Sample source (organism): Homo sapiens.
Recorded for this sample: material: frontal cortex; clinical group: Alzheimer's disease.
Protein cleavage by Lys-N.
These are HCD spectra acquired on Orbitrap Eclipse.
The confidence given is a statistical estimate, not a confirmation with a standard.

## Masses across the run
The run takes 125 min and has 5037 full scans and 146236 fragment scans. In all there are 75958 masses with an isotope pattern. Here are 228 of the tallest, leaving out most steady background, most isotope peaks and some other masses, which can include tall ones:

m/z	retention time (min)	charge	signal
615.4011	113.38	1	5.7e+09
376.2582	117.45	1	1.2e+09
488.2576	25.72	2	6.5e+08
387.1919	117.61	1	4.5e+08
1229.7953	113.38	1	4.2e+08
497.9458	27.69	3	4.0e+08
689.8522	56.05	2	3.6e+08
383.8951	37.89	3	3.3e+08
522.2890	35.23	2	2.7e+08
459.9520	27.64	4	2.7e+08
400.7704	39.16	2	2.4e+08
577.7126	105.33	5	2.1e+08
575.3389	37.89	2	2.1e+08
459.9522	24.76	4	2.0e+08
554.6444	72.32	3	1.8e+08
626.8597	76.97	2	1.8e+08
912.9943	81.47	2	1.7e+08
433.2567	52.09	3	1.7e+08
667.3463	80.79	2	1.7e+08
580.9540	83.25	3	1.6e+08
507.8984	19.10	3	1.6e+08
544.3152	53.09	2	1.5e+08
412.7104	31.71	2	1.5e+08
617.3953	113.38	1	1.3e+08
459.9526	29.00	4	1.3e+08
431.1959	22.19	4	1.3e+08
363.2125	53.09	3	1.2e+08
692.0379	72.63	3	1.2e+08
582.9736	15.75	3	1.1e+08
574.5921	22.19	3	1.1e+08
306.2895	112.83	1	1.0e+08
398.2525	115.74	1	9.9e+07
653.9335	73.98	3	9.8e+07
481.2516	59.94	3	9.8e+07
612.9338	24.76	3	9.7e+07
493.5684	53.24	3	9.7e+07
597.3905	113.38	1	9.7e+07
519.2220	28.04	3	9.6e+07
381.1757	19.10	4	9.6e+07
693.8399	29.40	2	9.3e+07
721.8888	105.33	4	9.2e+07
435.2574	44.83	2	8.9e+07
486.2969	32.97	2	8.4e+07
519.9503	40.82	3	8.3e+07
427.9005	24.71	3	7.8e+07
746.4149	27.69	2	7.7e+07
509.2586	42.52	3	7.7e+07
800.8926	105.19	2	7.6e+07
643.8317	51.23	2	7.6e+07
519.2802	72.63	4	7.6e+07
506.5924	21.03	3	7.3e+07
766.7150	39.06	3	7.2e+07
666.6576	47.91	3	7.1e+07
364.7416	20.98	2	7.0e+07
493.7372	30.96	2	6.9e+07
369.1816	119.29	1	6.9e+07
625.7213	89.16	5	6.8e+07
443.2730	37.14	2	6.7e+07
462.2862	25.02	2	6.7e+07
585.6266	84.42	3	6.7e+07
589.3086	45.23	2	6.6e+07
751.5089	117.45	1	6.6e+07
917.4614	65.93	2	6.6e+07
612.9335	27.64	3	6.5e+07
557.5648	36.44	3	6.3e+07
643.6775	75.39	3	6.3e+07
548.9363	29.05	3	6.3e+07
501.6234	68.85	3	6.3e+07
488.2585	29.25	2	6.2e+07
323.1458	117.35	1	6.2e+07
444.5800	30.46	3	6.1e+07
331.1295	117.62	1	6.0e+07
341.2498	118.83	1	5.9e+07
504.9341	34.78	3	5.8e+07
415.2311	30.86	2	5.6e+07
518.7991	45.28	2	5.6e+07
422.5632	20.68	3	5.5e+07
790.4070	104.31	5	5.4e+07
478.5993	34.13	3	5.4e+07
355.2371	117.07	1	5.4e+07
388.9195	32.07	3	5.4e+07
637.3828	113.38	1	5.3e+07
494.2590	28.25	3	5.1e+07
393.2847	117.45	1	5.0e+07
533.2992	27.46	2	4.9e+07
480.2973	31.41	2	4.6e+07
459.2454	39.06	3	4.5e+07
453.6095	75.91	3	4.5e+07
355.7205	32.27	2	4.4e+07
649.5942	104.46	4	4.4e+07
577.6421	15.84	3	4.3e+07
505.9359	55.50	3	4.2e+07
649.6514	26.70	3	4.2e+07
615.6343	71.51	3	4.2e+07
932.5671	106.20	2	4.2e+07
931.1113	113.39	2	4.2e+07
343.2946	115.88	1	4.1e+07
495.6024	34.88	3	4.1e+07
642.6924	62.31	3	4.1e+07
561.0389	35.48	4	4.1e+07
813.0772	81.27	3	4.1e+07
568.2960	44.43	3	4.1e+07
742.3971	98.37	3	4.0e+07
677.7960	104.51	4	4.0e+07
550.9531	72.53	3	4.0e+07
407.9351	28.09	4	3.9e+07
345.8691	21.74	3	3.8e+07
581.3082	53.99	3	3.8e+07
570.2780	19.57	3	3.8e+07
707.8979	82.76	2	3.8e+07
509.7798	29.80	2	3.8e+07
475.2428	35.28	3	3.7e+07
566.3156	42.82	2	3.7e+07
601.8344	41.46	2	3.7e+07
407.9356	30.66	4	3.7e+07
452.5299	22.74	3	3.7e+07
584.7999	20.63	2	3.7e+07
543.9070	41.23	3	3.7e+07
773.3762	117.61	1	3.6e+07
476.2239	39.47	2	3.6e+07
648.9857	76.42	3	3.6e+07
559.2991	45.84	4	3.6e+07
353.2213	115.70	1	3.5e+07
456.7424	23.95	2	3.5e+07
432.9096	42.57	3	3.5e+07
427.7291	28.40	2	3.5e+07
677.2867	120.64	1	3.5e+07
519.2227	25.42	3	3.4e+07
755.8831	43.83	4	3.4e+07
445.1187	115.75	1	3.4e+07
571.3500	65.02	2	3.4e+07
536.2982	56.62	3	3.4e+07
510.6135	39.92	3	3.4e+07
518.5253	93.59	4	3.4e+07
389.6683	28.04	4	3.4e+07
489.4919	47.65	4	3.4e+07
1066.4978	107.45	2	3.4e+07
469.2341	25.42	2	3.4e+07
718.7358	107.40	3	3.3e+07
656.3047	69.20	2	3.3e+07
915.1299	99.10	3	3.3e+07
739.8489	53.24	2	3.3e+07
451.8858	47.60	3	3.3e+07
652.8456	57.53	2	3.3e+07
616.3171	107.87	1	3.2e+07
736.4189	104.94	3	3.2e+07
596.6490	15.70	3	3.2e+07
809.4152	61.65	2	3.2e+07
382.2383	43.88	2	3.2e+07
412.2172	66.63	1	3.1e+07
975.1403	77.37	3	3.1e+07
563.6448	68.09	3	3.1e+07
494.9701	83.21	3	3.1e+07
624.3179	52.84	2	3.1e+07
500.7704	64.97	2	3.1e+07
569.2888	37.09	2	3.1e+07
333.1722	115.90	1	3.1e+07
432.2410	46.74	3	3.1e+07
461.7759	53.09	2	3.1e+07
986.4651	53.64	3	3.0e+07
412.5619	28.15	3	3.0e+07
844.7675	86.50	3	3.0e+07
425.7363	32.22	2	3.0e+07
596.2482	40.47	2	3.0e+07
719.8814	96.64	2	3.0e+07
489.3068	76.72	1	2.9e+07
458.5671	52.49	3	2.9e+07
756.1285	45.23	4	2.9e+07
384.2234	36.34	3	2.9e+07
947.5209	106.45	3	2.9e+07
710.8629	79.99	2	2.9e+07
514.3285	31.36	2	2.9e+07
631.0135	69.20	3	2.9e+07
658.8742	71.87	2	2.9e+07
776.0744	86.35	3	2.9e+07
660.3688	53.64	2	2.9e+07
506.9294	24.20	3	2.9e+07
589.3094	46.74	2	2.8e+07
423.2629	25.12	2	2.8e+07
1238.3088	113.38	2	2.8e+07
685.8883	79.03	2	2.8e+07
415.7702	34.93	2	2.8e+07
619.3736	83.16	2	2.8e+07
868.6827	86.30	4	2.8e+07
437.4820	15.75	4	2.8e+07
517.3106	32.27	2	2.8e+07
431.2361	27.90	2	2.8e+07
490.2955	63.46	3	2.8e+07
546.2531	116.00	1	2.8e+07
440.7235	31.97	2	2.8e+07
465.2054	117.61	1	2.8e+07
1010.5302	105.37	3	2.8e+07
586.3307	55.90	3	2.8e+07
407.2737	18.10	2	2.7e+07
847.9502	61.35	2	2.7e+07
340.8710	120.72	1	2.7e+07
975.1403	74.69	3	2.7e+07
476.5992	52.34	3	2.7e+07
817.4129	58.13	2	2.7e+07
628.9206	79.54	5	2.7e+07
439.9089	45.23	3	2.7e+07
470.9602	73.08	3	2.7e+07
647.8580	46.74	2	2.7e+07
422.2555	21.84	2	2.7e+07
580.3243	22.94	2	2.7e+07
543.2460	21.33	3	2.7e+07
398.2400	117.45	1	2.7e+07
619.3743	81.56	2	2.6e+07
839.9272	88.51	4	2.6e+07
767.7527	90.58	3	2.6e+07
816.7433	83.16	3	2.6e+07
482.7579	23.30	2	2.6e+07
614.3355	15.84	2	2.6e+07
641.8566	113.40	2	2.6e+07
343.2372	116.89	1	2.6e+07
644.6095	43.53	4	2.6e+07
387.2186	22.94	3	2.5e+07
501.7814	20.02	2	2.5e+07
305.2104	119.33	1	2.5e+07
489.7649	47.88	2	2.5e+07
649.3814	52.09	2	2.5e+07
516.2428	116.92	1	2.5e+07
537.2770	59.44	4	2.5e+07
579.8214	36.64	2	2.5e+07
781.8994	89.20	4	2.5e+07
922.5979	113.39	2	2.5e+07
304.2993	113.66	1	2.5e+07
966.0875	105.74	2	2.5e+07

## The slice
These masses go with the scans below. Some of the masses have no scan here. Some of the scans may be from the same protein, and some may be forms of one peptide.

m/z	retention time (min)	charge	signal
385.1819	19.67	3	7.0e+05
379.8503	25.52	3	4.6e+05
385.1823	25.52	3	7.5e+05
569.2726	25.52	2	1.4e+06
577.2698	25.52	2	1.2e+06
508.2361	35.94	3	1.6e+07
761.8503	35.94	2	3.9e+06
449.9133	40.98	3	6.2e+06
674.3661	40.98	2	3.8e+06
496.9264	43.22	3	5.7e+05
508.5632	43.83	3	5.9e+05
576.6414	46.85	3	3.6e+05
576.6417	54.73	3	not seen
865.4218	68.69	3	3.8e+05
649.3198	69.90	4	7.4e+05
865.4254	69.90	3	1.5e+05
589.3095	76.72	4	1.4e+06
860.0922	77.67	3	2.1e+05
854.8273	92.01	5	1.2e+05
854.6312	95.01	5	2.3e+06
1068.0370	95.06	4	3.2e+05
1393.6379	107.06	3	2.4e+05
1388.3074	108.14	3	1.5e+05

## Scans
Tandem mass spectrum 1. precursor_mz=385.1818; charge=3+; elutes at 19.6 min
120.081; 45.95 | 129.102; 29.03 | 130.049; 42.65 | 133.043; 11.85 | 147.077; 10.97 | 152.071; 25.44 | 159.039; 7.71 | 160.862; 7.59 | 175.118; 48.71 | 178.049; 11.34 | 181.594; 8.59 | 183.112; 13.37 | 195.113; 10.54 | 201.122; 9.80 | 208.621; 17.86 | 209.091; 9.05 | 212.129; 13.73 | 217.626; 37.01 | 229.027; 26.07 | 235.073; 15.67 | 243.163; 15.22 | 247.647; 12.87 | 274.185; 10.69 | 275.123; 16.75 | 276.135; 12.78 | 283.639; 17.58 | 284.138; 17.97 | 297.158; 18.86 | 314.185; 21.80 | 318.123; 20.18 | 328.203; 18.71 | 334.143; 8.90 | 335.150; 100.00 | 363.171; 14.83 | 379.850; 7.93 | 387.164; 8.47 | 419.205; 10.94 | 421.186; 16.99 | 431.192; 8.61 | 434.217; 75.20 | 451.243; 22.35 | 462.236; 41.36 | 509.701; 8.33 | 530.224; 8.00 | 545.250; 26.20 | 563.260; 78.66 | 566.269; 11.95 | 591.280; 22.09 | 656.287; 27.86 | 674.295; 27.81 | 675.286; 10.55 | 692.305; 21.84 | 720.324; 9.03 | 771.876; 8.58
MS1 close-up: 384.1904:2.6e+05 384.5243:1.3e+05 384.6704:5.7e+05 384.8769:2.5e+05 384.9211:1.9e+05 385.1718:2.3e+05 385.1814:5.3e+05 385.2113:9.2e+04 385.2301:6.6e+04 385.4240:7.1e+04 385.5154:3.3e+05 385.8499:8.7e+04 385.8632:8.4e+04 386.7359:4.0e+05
Peak identities: 133.043 imm C(cam), 175.118 y1, 235.073 M[+15.9949]S internal, 276.135 b2, 318.123 y2-17, 334.143 M[+15.9949]SV internal, 335.150 y2, 363.171 b3, 431.192 y7-17^2+, 434.217 y3, 462.236 b4, 545.250 y4-18, 563.260 y4, 591.280 b5, 674.295 y5-18, 692.305 y5, 720.324 b6
Call: KM[+15.9949]SVEEVC[+57.0215]R (0.99)

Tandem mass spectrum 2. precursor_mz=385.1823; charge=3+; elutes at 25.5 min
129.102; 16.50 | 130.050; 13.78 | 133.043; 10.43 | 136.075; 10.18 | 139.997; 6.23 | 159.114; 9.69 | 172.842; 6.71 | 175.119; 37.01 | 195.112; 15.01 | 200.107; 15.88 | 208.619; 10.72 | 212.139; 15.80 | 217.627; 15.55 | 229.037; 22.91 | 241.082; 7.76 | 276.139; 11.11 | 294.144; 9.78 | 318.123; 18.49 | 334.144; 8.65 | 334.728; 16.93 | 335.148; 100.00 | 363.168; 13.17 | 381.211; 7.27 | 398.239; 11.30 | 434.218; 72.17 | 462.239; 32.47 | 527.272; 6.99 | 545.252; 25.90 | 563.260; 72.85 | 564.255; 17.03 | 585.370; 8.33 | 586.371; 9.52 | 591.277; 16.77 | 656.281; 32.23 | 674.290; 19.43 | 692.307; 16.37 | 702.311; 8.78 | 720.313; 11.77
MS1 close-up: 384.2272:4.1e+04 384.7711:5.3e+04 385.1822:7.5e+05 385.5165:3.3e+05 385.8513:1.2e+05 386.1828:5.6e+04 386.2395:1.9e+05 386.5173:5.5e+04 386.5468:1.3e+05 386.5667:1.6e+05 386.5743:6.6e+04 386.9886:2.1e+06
Same precursor as scan 1, but 6 min later. The peaks in common include scan 1's b4, b5, b6, y1, y2, y3, y4 and y5.
Peak identities: 133.043 imm C(cam), 175.119 y1, 212.139 b2-64, 276.139 b2, 318.123 y2-17, 334.144 M[+15.9949]SV internal, 335.148 y2, 363.168 b3, 398.239 b4-64, 434.218 y3, 462.239 b4, 545.252 y4-18, 563.260 y4, 591.277 b5, 674.290 y5-18, 692.307 y5, 702.311 b6-18, 720.313 b6
Call: KM[+15.9949]SVEEVC[+57.0215]R (0.99)

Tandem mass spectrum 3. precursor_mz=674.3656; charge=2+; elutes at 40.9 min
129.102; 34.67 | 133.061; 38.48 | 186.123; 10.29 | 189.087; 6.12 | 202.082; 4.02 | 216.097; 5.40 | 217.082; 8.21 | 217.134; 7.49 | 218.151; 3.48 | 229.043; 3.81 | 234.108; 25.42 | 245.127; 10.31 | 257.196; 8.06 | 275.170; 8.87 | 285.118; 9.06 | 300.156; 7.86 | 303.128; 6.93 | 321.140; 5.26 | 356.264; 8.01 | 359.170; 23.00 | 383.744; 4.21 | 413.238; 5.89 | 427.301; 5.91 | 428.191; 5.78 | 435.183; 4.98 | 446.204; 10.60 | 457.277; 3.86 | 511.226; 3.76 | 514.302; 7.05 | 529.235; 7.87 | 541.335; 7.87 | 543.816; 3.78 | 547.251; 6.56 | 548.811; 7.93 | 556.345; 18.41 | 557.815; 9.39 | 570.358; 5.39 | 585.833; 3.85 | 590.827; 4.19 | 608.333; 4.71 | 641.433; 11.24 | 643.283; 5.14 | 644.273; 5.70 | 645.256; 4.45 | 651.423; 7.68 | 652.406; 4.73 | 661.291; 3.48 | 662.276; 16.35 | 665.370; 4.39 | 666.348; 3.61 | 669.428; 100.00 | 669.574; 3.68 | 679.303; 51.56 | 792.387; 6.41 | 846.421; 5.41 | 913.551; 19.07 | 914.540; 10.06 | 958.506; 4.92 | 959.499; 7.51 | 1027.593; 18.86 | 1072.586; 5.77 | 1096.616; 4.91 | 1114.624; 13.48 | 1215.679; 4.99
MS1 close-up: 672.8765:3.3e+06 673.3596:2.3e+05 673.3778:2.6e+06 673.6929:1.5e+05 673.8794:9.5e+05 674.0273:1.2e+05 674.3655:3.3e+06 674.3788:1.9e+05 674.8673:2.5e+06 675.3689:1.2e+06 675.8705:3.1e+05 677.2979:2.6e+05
Peak identities: 133.061 y1, 189.087 ST internal, 202.082 NS internal, 216.097 y2-18, 217.082 y2-17, 217.134 PF-28 internal, 234.108 y2, 245.127 PF internal, 257.196 b2, 300.156 VAE internal, 303.128 y3-18, 321.140 y3, 356.264 b3, 359.170 PFN internal, 383.744 b7^2+, 413.238 VAEI internal, 427.301 b4, 435.183 y4, 446.204 PFNS internal, 457.277 b8^2+, 514.302 b9^2+, 547.251 PFNST internal, 548.811 b10-18^2+, 556.345 b5, 557.815 b10^2+, 608.333 b11^2+, 641.433 a6, 651.423 b6-18, 652.406 b6-17, 661.291 y6-18, 662.276 y6-17, 669.428 b6, 679.303 y6, 792.387 y7, 913.551 b8, 1027.593 b9, 1096.616 b10-18, 1114.624 b10, 1215.679 b11
Call: KKVAEIPFNSTN (0.99)

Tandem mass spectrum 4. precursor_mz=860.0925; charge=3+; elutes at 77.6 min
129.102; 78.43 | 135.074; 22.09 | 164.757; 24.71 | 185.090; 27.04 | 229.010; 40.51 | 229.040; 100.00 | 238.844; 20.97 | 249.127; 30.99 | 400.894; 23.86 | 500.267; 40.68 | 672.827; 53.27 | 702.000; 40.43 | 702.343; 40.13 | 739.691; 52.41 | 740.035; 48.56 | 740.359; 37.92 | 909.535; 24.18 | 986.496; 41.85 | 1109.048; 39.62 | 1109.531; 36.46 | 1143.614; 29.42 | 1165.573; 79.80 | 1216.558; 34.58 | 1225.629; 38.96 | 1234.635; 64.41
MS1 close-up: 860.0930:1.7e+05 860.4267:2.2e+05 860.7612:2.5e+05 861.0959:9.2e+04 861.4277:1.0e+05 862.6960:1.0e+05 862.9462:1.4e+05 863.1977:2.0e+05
Peak identities: 249.127 y2, 500.267 b8^2+, 672.827 b11^2+, 1109.048 b18^2+, 1165.573 b19^2+, 1234.635 y10
Call: KYQLSIHETEDPNDNRYLLVM (0.60)

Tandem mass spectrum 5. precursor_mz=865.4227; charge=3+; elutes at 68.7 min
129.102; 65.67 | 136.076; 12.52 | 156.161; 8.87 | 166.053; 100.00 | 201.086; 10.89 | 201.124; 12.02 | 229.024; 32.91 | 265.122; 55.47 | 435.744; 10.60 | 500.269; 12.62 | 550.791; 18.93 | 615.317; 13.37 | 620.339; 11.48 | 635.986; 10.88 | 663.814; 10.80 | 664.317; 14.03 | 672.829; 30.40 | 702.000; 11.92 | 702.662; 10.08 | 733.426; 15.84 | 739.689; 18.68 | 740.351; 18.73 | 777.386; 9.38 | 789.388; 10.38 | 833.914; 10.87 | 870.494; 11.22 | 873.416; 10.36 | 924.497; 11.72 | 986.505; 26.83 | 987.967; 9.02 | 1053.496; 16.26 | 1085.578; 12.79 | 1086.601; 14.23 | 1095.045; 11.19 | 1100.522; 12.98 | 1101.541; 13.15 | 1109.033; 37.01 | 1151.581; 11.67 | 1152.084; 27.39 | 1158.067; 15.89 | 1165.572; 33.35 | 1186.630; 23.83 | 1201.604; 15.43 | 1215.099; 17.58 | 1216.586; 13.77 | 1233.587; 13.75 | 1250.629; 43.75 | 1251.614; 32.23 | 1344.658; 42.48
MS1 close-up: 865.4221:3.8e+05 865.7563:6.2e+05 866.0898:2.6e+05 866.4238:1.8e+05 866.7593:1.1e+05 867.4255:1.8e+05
Peak identities: 136.076 imm Y, 166.053 y1, 201.124 y2-64, 265.122 y2, 435.744 b7^2+, 500.269 b8^2+, 550.791 b9^2+, 615.317 b10^2+, 620.339 b5, 663.814 b11-18^2+, 664.317 b11-17^2+, 672.829 b11^2+, 733.426 b6, 870.494 b7, 924.497 y7, 987.967 y16^2+, 1100.522 b18-17^2+, 1109.033 b18^2+, 1165.572 b19^2+, 1186.630 y10-64, 1215.099 b20^2+, 1233.587 y20^2+, 1250.629 y10, 1344.658 b11
Call: KYQLSIHETEDPNDNRYLLVM[+15.9949] (0.99)

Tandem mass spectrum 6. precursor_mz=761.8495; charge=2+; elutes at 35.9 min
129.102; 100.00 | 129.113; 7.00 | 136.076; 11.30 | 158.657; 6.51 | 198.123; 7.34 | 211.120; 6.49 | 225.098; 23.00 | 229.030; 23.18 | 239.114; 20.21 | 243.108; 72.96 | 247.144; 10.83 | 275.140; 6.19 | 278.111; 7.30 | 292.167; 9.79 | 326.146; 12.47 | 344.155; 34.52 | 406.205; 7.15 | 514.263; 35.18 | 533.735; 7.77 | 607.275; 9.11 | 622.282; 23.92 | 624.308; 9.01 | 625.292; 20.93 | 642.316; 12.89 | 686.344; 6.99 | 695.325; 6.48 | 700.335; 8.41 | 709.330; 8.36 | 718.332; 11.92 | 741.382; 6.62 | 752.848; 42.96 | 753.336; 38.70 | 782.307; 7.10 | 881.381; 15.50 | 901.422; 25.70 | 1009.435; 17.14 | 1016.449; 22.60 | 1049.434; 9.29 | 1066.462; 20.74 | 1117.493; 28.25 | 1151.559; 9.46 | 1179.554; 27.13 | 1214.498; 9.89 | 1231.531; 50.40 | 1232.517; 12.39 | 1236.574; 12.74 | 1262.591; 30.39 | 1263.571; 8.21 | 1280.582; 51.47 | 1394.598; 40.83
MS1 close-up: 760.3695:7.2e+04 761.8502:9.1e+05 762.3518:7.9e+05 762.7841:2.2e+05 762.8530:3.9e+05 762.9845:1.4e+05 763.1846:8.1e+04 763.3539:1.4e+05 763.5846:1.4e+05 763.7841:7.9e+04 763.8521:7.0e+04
Peak identities: 136.076 imm Y, 211.120 TH-28 internal, 225.098 y2-18, 239.114 TH internal, 243.108 y2, 275.140 b2-17, 278.111 YN internal, 292.167 b2, 326.146 y3-18, 344.155 y3, 406.205 b3, 514.263 y5, 533.735 b9^2+, 607.275 y11-18^2+, 622.282 b5, 624.308 y6-18, 625.292 y6-17, 642.316 y6, 700.335 b12-18^2+, 709.330 b12^2+, 741.382 y7, 752.848 precursor-18^2+, 753.336 precursor-17^2+, 782.307 b6, 881.381 b7, 901.422 y8, 1009.435 b8, 1016.449 y9, 1049.434 b9-17, 1066.462 b9, 1117.493 y10, 1179.554 b10, 1214.498 y11-17, 1231.531 y11, 1262.591 b11-18, 1263.571 b11-17, 1280.582 b11, 1394.598 y12
Call: KYNTDC[+57.0215]VQGLTHS (0.99)

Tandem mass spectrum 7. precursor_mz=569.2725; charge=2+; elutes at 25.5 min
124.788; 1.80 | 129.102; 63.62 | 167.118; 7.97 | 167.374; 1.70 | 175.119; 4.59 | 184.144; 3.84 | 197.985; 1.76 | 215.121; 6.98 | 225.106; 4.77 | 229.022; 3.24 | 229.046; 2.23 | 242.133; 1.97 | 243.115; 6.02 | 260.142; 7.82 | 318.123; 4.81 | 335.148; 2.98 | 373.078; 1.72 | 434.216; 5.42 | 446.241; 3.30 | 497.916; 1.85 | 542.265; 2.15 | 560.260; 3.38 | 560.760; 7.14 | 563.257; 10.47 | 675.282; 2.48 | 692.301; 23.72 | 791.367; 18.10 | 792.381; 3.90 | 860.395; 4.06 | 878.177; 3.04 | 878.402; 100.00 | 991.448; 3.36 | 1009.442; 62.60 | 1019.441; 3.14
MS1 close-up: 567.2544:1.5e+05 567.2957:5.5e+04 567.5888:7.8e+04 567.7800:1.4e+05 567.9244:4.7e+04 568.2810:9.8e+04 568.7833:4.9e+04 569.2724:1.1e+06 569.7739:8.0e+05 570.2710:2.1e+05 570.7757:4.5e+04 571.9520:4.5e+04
Compared with scan 1, this peptide measures about 15.99 Da lighter. Shared peaks include scan 1's y1, y2, y3, y4 and y5. Moved by the same mass: scan 1's b2 to 260.142, b4 to 446.241.
Peak identities: 175.119 y1, 242.133 b2-18, 243.115 b2-17, 260.142 b2, 318.123 y2-17, 335.148 y2, 434.216 y3, 446.241 b4, 560.260 precursor-18^2+, 560.760 precursor-17^2+, 563.257 y4, 692.301 y5, 791.367 y6, 860.395 y7-18, 878.402 y7, 1009.442 y8
Call: KMSVEEVC[+57.0215]R (0.99)

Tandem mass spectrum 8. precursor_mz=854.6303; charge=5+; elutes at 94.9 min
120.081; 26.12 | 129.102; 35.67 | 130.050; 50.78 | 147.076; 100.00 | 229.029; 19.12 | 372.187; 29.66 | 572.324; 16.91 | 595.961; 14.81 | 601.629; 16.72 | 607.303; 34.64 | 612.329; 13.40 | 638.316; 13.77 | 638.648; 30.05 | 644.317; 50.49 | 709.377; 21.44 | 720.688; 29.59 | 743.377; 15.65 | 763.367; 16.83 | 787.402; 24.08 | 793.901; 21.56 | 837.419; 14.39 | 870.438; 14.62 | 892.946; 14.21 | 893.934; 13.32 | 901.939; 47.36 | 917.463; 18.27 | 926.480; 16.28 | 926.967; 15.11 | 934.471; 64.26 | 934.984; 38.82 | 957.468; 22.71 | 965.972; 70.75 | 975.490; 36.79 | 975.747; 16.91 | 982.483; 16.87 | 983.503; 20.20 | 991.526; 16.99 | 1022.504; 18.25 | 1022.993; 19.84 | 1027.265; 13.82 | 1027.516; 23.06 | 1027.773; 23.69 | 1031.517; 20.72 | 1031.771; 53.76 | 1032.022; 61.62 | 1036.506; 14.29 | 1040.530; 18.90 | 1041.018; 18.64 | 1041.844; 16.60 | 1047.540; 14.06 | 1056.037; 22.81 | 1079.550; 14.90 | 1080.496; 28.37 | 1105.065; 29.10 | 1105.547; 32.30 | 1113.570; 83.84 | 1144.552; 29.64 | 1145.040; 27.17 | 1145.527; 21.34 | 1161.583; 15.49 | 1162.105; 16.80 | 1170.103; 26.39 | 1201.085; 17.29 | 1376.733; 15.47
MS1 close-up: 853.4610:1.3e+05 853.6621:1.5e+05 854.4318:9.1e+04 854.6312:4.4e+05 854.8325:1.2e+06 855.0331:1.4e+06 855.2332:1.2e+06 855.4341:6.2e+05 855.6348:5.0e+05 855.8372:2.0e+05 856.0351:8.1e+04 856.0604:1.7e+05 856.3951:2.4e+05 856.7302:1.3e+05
Peak identities: 120.081 imm F, 130.050 y1-17, 147.076 y1, 372.187 y3, 572.324 b5, 601.629 b16^3+, 612.329 b11^2+, 644.317 b17^3+, 709.377 b6, 743.377 b13^2+, 763.367 b20^3+, 787.402 y7, 793.901 b14^2+, 837.419 b15^2+, 892.946 b16-18^2+, 901.939 b16^2+, 917.463 y8-17, 926.480 y16-17^2+, 934.471 y8, 934.984 y16^2+, 957.468 b17-17^2+, 965.972 b17^2+, 982.483 b9, 991.526 y17^2+, 1022.504 b18^2+, 1041.844 b27^3+, 1047.540 y18-17^2+, 1056.037 y18^2+, 1079.550 b28^3+, 1105.065 y19-17^2+, 1113.570 y19^2+, 1144.552 b20^2+, 1161.583 b30^3+, 1170.103 y20^2+, 1201.085 b21^2+, 1376.733 y12
Call: KAC[+57.0215]VIHGTDLKDFTSEQIDEILQNHTEIVFARTSPQQ (0.99)

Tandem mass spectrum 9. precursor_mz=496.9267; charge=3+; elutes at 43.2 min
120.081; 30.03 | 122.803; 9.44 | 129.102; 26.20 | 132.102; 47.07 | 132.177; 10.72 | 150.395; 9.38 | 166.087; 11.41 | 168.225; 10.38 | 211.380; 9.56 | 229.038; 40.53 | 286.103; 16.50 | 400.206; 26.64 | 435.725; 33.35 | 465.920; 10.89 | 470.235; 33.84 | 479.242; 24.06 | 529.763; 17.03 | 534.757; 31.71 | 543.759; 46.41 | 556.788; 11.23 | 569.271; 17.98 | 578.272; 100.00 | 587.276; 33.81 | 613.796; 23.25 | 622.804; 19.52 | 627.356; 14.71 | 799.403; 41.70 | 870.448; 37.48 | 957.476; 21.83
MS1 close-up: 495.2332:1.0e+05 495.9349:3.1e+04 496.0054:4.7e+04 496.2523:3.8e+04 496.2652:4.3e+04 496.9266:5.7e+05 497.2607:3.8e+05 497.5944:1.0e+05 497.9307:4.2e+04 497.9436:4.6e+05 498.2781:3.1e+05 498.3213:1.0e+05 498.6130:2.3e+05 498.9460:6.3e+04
Peak identities: 132.102 y1, 400.206 b7^2+, 435.725 b8^2+, 470.235 b9-18^2+, 479.242 b9^2+, 534.757 b10-18^2+, 543.759 b10^2+, 578.272 b11-18^2+, 587.276 b11^2+, 613.796 b12-18^2+, 622.804 b12^2+, 627.356 b5, 799.403 b7, 870.448 b8, 957.476 b9
Call: KRD[+57.0215]VAGDASESALL (0.40); alternatively KRDVAGD[+57.0215]ASESALL (0.15); alternatively [+57.0215]-KRDVAGDASESALL (0.05); alternatively K[+57.0215]RDVAGDASESALL (0.05)

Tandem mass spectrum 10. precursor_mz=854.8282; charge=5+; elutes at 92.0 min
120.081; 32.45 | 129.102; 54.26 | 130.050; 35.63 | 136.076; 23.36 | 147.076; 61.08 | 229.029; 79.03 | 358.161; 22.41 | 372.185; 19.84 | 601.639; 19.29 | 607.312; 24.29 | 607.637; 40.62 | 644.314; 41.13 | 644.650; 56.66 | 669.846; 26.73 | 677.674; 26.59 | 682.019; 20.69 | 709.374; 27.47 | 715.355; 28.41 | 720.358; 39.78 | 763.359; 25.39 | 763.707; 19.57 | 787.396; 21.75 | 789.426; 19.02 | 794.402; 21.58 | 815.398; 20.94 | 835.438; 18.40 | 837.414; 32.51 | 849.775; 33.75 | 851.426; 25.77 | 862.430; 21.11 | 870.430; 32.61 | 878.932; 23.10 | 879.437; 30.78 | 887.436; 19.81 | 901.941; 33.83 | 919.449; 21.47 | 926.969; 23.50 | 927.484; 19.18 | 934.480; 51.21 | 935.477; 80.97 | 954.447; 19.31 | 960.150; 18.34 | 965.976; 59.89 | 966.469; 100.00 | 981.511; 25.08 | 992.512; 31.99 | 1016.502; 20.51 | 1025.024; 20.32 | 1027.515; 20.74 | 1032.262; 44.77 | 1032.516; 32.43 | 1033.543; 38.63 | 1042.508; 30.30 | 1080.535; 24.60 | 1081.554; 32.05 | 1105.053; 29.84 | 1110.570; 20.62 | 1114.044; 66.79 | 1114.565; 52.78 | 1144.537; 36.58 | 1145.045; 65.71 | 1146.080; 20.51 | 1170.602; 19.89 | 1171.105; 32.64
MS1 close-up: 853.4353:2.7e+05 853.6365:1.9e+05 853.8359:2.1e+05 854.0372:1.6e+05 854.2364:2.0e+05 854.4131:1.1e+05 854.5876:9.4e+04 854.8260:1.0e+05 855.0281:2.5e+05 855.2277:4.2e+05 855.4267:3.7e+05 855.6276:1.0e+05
Against scan 8, the neutral mass is about 0.99 Da heavier. Shared peaks include scan 8's b17^2+, b17^3+, b20^2+, b20^3+, y1, y3, y7 and y8. Shifted by that mass, divided by the ion's charge: that scan's y16^2+ to 935.477, y19^2+ to 1114.044, y20^2+ to 1170.602.
Peak identities: 120.081 imm F, 130.050 y1-17, 147.076 y1, 358.161 IDE internal, 372.185 y3, 601.639 b16^3+, 644.314 b17^3+, 644.650 b17^3+ isotope, 669.846 b12^2+, 682.019 b18^3+, 709.374 b6, 720.358 b19^3+, 763.359 b20^3+, 787.396 y7, 837.414 b15^2+, 851.426 precursor-17^5+, 870.430 y15-17^2+, 878.932 y15^2+, 879.437 y15^2+ isotope, 901.941 b16^2+, 926.969 y16-17^2+, 934.480 y8, 935.477 y16^2+, 965.976 b17^2+, 966.469 b17^2+ isotope, 1016.502 y26^3+, 1033.543 y9, 1105.053 y19-18^2+, 1114.044 y19^2+, 1144.537 b20^2+, 1145.045 b20^2+ isotope, 1170.602 y20^2+, 1171.105 y20^2+ isotope
Call: KAC[+57.0215]VIHGTDLKDFTSEQIDEILQN[+0.9840]HTEIVFARTSPQQ (0.70); alternatively KAC[+57.0215]VIHGTDLKDFTSEQIDEILQ[+0.9840]NHTEIVFARTSPQQ (0.15)

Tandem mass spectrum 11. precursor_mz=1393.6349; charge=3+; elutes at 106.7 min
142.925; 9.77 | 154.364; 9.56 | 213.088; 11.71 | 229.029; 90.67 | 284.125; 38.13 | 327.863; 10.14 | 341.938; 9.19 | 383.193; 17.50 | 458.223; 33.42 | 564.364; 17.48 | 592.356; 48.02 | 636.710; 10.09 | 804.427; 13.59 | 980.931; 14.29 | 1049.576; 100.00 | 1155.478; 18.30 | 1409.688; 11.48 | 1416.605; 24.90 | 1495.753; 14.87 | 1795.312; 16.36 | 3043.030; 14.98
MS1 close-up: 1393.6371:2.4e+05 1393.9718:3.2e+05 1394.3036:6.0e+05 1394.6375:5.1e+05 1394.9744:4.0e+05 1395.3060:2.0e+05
Peak identities: 284.125 PDA internal, 383.193 AVPD internal, 458.223 y5, 592.356 PPRAAV internal, 980.931 b17^2+, 1049.576 y11, 1155.478 b10, 1416.605 b12, 1495.753 y15
Call: KGFAFDC[+57.0215]DDVNFTTDNLC[+57.0215]FVGLM[+15.9949]SMIDPPRAAVPDAVG (0.55)

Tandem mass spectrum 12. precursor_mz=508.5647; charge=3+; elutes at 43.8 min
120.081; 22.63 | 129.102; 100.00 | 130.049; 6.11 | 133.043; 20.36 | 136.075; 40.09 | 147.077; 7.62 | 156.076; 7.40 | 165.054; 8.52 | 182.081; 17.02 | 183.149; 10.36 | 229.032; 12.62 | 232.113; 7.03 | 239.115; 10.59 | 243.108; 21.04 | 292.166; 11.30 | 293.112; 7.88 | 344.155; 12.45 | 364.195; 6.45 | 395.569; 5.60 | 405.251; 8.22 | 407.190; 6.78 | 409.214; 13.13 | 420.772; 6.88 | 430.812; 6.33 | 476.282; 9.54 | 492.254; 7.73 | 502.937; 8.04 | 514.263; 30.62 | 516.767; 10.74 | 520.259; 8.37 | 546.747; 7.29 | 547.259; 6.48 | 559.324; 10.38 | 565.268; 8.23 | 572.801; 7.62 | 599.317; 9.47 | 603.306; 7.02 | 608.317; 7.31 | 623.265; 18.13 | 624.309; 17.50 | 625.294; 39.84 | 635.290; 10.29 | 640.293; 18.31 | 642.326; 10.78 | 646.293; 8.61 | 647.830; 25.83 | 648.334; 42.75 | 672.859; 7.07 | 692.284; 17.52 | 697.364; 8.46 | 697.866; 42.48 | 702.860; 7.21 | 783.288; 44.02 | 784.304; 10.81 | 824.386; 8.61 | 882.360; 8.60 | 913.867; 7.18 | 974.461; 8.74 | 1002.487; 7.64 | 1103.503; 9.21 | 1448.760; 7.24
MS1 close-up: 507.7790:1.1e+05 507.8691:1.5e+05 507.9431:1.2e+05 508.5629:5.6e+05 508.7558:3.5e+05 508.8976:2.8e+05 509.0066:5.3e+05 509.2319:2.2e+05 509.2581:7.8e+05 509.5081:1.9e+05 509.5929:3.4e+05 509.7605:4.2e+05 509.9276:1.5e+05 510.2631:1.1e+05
Relative to scan 6, the neutral mass is about 0.99 Da heavier. The peaks in common include scan 6's b2, y2, y3, y5 and y6. Shifted by that mass: that scan's b3 to 407.190, b5 to 623.265, b6 to 783.288, b7 to 882.360.
Peak identities: 133.043 imm C(cam), 136.075 imm Y, 243.108 y2, 292.166 b2, 344.155 y3, 407.190 b3, 514.263 y5, 623.265 b5, 624.309 y6-18, 625.294 y6-17, 642.326 y6, 783.288 b6, 882.360 b7
Call: KYN[+0.9840]TDC[+57.0215]VQGLTHS (0.98)

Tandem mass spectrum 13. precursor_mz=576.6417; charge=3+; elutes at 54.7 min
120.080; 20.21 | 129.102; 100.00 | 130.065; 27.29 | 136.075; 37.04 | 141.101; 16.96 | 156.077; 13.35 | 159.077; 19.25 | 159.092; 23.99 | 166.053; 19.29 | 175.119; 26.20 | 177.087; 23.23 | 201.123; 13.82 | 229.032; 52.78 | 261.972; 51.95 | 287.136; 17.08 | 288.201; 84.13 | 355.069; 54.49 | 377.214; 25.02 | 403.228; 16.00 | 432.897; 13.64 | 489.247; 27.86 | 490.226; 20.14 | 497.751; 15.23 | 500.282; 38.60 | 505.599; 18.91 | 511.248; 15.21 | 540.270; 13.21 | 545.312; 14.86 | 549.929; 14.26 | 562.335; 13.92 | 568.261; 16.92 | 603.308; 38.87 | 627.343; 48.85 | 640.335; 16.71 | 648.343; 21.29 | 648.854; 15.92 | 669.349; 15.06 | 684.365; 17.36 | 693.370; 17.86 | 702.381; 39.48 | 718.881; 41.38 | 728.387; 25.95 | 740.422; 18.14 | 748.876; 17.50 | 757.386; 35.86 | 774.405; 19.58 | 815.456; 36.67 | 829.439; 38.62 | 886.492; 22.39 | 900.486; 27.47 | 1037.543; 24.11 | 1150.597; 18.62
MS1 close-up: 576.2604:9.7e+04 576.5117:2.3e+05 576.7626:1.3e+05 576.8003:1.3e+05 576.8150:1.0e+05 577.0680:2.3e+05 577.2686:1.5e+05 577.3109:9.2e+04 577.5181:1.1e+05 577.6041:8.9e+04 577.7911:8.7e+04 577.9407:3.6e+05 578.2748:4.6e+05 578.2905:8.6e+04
Peak identities: 489.247 b4, 490.226 y4, 603.308 y5, 684.365 y6-18, 702.381 y6, 815.456 y7, 886.492 y8
Call: KNM[+15.9949]VPQQALVIREGE (0.90)

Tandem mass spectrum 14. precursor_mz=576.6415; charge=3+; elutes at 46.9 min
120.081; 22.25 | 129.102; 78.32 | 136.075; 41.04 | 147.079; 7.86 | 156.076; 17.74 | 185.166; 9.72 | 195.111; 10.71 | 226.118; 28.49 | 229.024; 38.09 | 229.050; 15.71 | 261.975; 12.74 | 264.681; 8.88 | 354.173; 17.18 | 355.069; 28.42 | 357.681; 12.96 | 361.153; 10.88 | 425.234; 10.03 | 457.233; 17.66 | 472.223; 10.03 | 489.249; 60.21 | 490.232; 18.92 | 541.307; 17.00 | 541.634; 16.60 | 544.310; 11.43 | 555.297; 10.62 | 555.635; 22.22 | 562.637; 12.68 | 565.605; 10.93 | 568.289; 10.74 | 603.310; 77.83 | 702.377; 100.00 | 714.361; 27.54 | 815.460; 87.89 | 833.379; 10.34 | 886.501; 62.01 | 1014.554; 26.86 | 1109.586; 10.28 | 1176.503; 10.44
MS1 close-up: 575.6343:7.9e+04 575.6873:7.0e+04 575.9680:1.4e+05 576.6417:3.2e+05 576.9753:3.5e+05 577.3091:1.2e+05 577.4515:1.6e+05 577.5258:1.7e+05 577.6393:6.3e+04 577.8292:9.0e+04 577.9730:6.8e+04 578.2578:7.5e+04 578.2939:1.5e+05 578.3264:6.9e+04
The same precursor as scan 13, but 8 min earlier. The peaks in common include scan 13's b4, y4, y5, y6, y7 and y8.
Peak identities: 226.118 b2-17, 357.681 b6^2+, 361.153 NM[+15.9949]V internal, 457.233 b8^2+, 472.223 b4-17, 489.249 b4, 490.232 y4, 568.289 b5-18, 603.310 y5, 702.377 y6, 714.361 b6, 815.460 y7, 886.501 y8, 1014.554 y9
Call: KNM[+15.9949]VPQQALVIREGE (0.99)

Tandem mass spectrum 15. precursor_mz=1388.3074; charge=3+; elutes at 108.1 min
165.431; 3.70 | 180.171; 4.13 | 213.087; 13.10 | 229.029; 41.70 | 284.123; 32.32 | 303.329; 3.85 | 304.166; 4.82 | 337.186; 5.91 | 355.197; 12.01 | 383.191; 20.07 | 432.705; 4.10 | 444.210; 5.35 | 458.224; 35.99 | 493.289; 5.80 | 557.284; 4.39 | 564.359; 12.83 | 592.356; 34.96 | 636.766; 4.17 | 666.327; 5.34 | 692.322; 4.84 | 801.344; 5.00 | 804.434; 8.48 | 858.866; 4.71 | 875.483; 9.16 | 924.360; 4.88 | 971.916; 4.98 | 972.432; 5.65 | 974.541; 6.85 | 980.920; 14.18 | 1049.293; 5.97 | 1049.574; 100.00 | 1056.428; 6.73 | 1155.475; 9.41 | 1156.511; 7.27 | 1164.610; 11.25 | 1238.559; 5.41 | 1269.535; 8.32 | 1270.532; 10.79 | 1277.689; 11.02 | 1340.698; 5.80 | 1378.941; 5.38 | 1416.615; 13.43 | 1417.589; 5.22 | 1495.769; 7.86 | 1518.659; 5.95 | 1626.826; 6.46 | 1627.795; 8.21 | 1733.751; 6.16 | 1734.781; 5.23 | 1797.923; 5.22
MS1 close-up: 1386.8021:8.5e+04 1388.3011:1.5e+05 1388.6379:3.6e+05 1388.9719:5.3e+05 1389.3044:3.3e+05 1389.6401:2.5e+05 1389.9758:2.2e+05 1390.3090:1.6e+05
Peak identities: 213.087 DP internal, 284.123 PDA internal, 304.166 FVG internal, 383.191 AVPD internal, 444.210 TDNL internal, 458.224 y5, 493.289 PPRAA internal, 557.284 y6, 592.356 PPRAAV internal, 666.327 b6, 801.344 b14-17^2+, 924.360 b8-17, 971.916 b17-18^2+, 980.920 b17^2+, 1049.574 y11, 1056.428 b9, 1155.475 b10, 1164.610 y12, 1269.535 b11, 1270.532 b11 isotope, 1277.689 y13, 1416.615 b12, 1495.769 y15, 1626.826 y16
Call: KGFAFDC[+57.0215]DDVNFTTDNLC[+57.0215]FVGLMSMIDPPRAAVPDAVG (0.90)

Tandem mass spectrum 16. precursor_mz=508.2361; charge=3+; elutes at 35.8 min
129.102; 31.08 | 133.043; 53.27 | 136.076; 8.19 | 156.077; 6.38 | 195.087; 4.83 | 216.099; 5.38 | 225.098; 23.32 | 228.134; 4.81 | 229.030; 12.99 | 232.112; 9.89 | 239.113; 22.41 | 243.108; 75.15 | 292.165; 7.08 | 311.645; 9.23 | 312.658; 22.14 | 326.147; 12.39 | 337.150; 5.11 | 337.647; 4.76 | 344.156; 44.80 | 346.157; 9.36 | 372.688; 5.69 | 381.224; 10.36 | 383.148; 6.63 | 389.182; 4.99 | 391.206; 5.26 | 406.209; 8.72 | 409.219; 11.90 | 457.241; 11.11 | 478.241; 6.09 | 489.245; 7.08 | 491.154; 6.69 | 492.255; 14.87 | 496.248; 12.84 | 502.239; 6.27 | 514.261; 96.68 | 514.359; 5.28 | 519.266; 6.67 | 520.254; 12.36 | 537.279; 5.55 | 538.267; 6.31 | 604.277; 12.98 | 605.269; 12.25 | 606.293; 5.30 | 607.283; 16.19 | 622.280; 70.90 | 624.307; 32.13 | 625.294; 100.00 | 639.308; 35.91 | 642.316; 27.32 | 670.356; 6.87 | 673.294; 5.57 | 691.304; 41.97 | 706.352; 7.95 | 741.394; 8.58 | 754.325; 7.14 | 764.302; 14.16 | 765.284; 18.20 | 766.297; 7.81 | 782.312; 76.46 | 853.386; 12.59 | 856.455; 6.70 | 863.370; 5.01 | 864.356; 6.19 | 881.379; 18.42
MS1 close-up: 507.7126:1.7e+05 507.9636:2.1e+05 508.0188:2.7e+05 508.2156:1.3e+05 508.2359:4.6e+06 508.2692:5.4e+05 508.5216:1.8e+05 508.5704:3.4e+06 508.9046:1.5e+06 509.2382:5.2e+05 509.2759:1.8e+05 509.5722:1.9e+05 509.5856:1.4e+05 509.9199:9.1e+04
The same neutral mass as scan 6, at another charge and at about the same time. Shared peaks include scan 6's b5, b6, b7, y2, y3, y5, y6 and y7.
Peak identities: 133.043 imm C(cam), 136.076 imm Y, 216.099 NT internal, 225.098 y2-18, 228.134 VQ internal, 239.113 TH internal, 243.108 y2, 292.165 b2, 311.645 b5^2+, 312.658 y6-18^2+, 326.147 y3-18, 344.156 y3, 383.148 b6-17^2+, 389.182 b3-17, 406.209 b3, 409.219 GLTH internal, 457.241 y4, 489.245 b4-18, 491.154 NTDC[+57.0215] internal, 496.248 y5-18, 514.261 y5, 604.277 b5-18, 622.280 b5, 624.307 y6-18, 625.294 y6-17, 642.316 y6, 741.394 y7, 764.302 b6-18, 765.284 b6-17, 782.312 b6, 853.386 a7, 863.370 b7-18, 864.356 b7-17, 881.379 b7
Call: KYNTDC[+57.0215]VQGLTHS (0.99)

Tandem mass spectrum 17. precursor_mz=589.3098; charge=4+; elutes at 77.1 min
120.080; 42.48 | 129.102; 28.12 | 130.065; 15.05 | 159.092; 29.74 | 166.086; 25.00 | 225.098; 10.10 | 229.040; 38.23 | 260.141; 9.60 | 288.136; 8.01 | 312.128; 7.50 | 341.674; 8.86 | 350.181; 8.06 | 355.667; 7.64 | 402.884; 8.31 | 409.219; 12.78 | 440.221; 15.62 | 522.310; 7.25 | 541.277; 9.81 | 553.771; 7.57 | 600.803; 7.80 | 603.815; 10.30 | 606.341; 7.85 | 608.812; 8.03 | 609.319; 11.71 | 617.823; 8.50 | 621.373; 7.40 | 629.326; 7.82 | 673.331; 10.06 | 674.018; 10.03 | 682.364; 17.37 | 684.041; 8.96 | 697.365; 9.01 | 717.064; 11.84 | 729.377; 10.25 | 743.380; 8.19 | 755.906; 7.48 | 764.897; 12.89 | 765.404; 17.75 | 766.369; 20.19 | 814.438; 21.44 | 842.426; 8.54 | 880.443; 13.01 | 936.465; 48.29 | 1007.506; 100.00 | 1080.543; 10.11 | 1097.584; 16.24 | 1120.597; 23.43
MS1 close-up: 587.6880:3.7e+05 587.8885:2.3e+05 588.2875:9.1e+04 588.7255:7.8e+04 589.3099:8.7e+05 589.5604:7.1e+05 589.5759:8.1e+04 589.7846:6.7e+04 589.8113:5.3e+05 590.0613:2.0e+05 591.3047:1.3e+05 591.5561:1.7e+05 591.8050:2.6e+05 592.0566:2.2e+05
Peak identities: 120.080 imm F, 159.092 imm W, 166.086 y1, 225.098 SH internal, 260.141 TW-28 internal, 288.136 TW internal, 312.128 SSH internal, 355.667 b6-17^2+, 409.219 ALSH internal, 440.221 b4, 541.277 b5, 606.341 y5, 608.812 b11-18^2+, 609.319 b11-17^2+, 617.823 b11^2+, 629.326 y11^2+, 697.365 b19^3+, 729.377 y13^2+, 755.906 y14-18^2+, 764.897 y14^2+, 765.404 y14^2+ isotope, 766.369 y6, 814.438 y15^2+, 880.443 b8-17, 936.465 y8, 1007.506 y9, 1080.543 b10-17, 1097.584 b10, 1120.597 y10
Call: KSSHTWVALSHIAGLC[+57.0215]NRAVF (0.99)

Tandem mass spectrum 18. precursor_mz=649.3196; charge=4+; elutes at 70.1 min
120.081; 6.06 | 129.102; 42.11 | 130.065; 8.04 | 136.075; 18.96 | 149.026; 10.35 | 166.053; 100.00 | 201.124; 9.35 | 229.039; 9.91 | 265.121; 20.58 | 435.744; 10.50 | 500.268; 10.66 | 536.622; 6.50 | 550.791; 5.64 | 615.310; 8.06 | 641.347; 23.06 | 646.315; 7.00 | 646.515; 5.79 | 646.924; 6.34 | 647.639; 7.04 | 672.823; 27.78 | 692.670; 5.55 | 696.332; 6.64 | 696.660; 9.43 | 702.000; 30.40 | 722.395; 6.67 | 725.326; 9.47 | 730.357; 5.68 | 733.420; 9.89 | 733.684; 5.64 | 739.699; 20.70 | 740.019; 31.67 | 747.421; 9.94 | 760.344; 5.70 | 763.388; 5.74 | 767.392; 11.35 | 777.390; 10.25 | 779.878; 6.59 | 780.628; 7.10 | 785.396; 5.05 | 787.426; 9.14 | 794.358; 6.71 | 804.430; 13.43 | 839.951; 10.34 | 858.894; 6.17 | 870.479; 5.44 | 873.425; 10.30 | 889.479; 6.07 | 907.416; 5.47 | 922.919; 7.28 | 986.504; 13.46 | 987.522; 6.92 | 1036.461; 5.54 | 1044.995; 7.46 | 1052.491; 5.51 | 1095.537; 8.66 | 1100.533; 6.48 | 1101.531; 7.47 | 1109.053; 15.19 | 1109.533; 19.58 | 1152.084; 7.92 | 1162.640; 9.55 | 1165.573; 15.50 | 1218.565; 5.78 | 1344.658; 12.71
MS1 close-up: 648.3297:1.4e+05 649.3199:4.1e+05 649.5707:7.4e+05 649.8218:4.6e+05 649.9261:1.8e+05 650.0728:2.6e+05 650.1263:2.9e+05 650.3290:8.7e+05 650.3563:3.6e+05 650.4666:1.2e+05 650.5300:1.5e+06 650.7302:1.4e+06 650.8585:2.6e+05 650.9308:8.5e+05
The same neutral mass as scan 5, in a different charge state. Shared peaks include that scan's b8^2+, b9^2+, b10^2+, b11, b11^2+, b19^2+, y1 and y2.
Peak identities: 136.075 imm Y, 166.053 y1, 201.124 y2-64, 265.121 y2, 435.744 b7^2+, 500.268 b8^2+, 550.791 b9^2+, 615.310 b10^2+, 647.639 b16^3+, 672.823 b11^2+, 702.000 b17^3+, 733.420 b6, 739.699 b18^3+, 777.390 b19^3+, 870.479 b7, 922.919 y15-17^2+, 1052.491 b17^2+, 1100.533 b18-17^2+, 1165.573 b19^2+, 1344.658 b11
Call: KYQLSIHETEDPNDNRYLLVM[+15.9949] (0.99)

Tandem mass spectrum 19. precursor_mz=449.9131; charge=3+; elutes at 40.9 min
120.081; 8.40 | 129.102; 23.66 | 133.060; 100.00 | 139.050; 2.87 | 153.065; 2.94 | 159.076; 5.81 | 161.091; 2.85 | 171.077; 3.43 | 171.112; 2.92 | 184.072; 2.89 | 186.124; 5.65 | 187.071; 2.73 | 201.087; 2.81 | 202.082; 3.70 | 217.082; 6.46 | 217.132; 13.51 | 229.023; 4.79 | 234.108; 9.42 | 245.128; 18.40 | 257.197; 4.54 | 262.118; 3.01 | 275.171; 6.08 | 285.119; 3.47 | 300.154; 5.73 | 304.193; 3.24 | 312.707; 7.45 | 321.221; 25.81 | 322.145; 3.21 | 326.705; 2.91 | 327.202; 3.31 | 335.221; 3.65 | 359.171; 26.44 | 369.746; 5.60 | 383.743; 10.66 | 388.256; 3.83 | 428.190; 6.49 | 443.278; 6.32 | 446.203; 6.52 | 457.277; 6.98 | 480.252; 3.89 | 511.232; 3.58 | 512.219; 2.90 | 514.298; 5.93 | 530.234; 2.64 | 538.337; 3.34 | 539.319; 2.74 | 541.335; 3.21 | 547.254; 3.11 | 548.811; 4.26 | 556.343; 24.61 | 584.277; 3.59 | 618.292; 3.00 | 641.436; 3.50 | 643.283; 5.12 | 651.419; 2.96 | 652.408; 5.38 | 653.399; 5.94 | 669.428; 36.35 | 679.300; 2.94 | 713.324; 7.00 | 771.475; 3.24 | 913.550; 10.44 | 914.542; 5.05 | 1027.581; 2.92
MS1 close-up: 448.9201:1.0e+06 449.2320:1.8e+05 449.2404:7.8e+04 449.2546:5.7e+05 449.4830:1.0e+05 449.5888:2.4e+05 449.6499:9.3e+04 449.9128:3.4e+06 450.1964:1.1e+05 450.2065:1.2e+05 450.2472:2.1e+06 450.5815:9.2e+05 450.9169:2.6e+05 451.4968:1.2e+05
Same neutral mass as scan 3, at another charge and at about the same time. Shared peaks include scan 3's b7^2+, b8, b8^2+, b9, b9^2+, y1, y2 and y6.
Peak identities: 120.081 imm F, 129.102 b2^2+, 133.060 y1, 171.112 VA internal, 184.072 NS-18 internal, 201.087 AE internal, 202.082 NS internal, 217.082 y2-17, 217.132 PF-28 internal, 234.108 y2, 245.128 PF internal, 257.197 b2, 262.118 FN internal, 300.154 VAE internal, 326.705 b6-17^2+, 335.221 b6^2+, 359.171 PFN internal, 383.743 b7^2+, 446.203 PFNS internal, 457.277 b8^2+, 514.298 b9^2+, 538.337 b5-18, 539.319 b5-17, 547.254 PFNST internal, 548.811 b10-18^2+, 556.343 b5, 641.436 a6, 651.419 b6-18, 652.408 b6-17, 669.428 b6, 679.300 y6, 913.550 b8, 1027.581 b9
Call: KKVAEIPFNSTN (0.99)

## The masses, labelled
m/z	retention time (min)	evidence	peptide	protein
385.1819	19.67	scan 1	KM[+15.9949]SVEEVC[+57.0215]R	ATP1A3
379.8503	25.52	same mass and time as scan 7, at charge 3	KMSVEEVC[+57.0215]R	ATP1A3
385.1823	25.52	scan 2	KM[+15.9949]SVEEVC[+57.0215]R	ATP1A3
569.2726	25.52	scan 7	KMSVEEVC[+57.0215]R	ATP1A3
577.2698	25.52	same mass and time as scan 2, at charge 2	KM[+15.9949]SVEEVC[+57.0215]R	ATP1A3
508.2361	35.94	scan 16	KYNTDC[+57.0215]VQGLTHS	ATP1A3
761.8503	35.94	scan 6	KYNTDC[+57.0215]VQGLTHS	ATP1A3
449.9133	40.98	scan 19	KKVAEIPFNSTN	ATP1A3
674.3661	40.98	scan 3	KKVAEIPFNSTN	ATP1A3
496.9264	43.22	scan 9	KRD[+57.0215]VAGDASESALL (only a guess)	ATP1A3, if the peptide is right
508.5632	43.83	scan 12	KYN[+0.9840]TDC[+57.0215]VQGLTHS	ATP1A3
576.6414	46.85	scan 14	KNM[+15.9949]VPQQALVIREGE	ATP1A3 (or a close relative)
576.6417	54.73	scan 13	KNM[+15.9949]VPQQALVIREGE	ATP1A3 (or a close relative)
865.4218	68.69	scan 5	KYQLSIHETEDPNDNRYLLVM[+15.9949]	ATP1A3
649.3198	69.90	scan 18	KYQLSIHETEDPNDNRYLLVM[+15.9949]	ATP1A3
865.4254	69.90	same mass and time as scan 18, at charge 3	KYQLSIHETEDPNDNRYLLVM[+15.9949]	ATP1A3
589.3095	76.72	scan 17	KSSHTWVALSHIAGLC[+57.0215]NRAVF	ATP1A3
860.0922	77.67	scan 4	KYQLSIHETEDPNDNRYLLVM (uncertain)	ATP1A3, if the peptide is right
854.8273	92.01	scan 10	KAC[+57.0215]VIHGTDLKDFTSEQIDEILQN[+0.9840]HTEIVFARTSPQQ (site uncertain)	ATP1A3
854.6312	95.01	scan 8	KAC[+57.0215]VIHGTDLKDFTSEQIDEILQNHTEIVFARTSPQQ	ATP1A3
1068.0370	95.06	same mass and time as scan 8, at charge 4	KAC[+57.0215]VIHGTDLKDFTSEQIDEILQNHTEIVFARTSPQQ	ATP1A3
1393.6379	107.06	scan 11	KGFAFDC[+57.0215]DDVNFTTDNLC[+57.0215]FVGLM[+15.9949]SMIDPPRAAVPDAVG (uncertain)	ATP1A3, if the peptide is right
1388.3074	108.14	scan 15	KGFAFDC[+57.0215]DDVNFTTDNLC[+57.0215]FVGLMSMIDPPRAAVPDAVG	ATP1A3

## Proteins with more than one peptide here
- Scans 1, 2, 3, 5, 6, 7, 8, 10, 12, 13, 14, 15, 16, 17, 18 and 19: 8 peptides of Sodium/potassium-transporting ATPase subunit alpha-3 (ATP1A3, P13637). These scans cover residues 35-56, 152-166, 403-423, 465-497, 557-594 and 651-687 of its 1013 residues. 1 of the peptides could also come from a close relative. Scans 4, 9 and 11 may belong here too.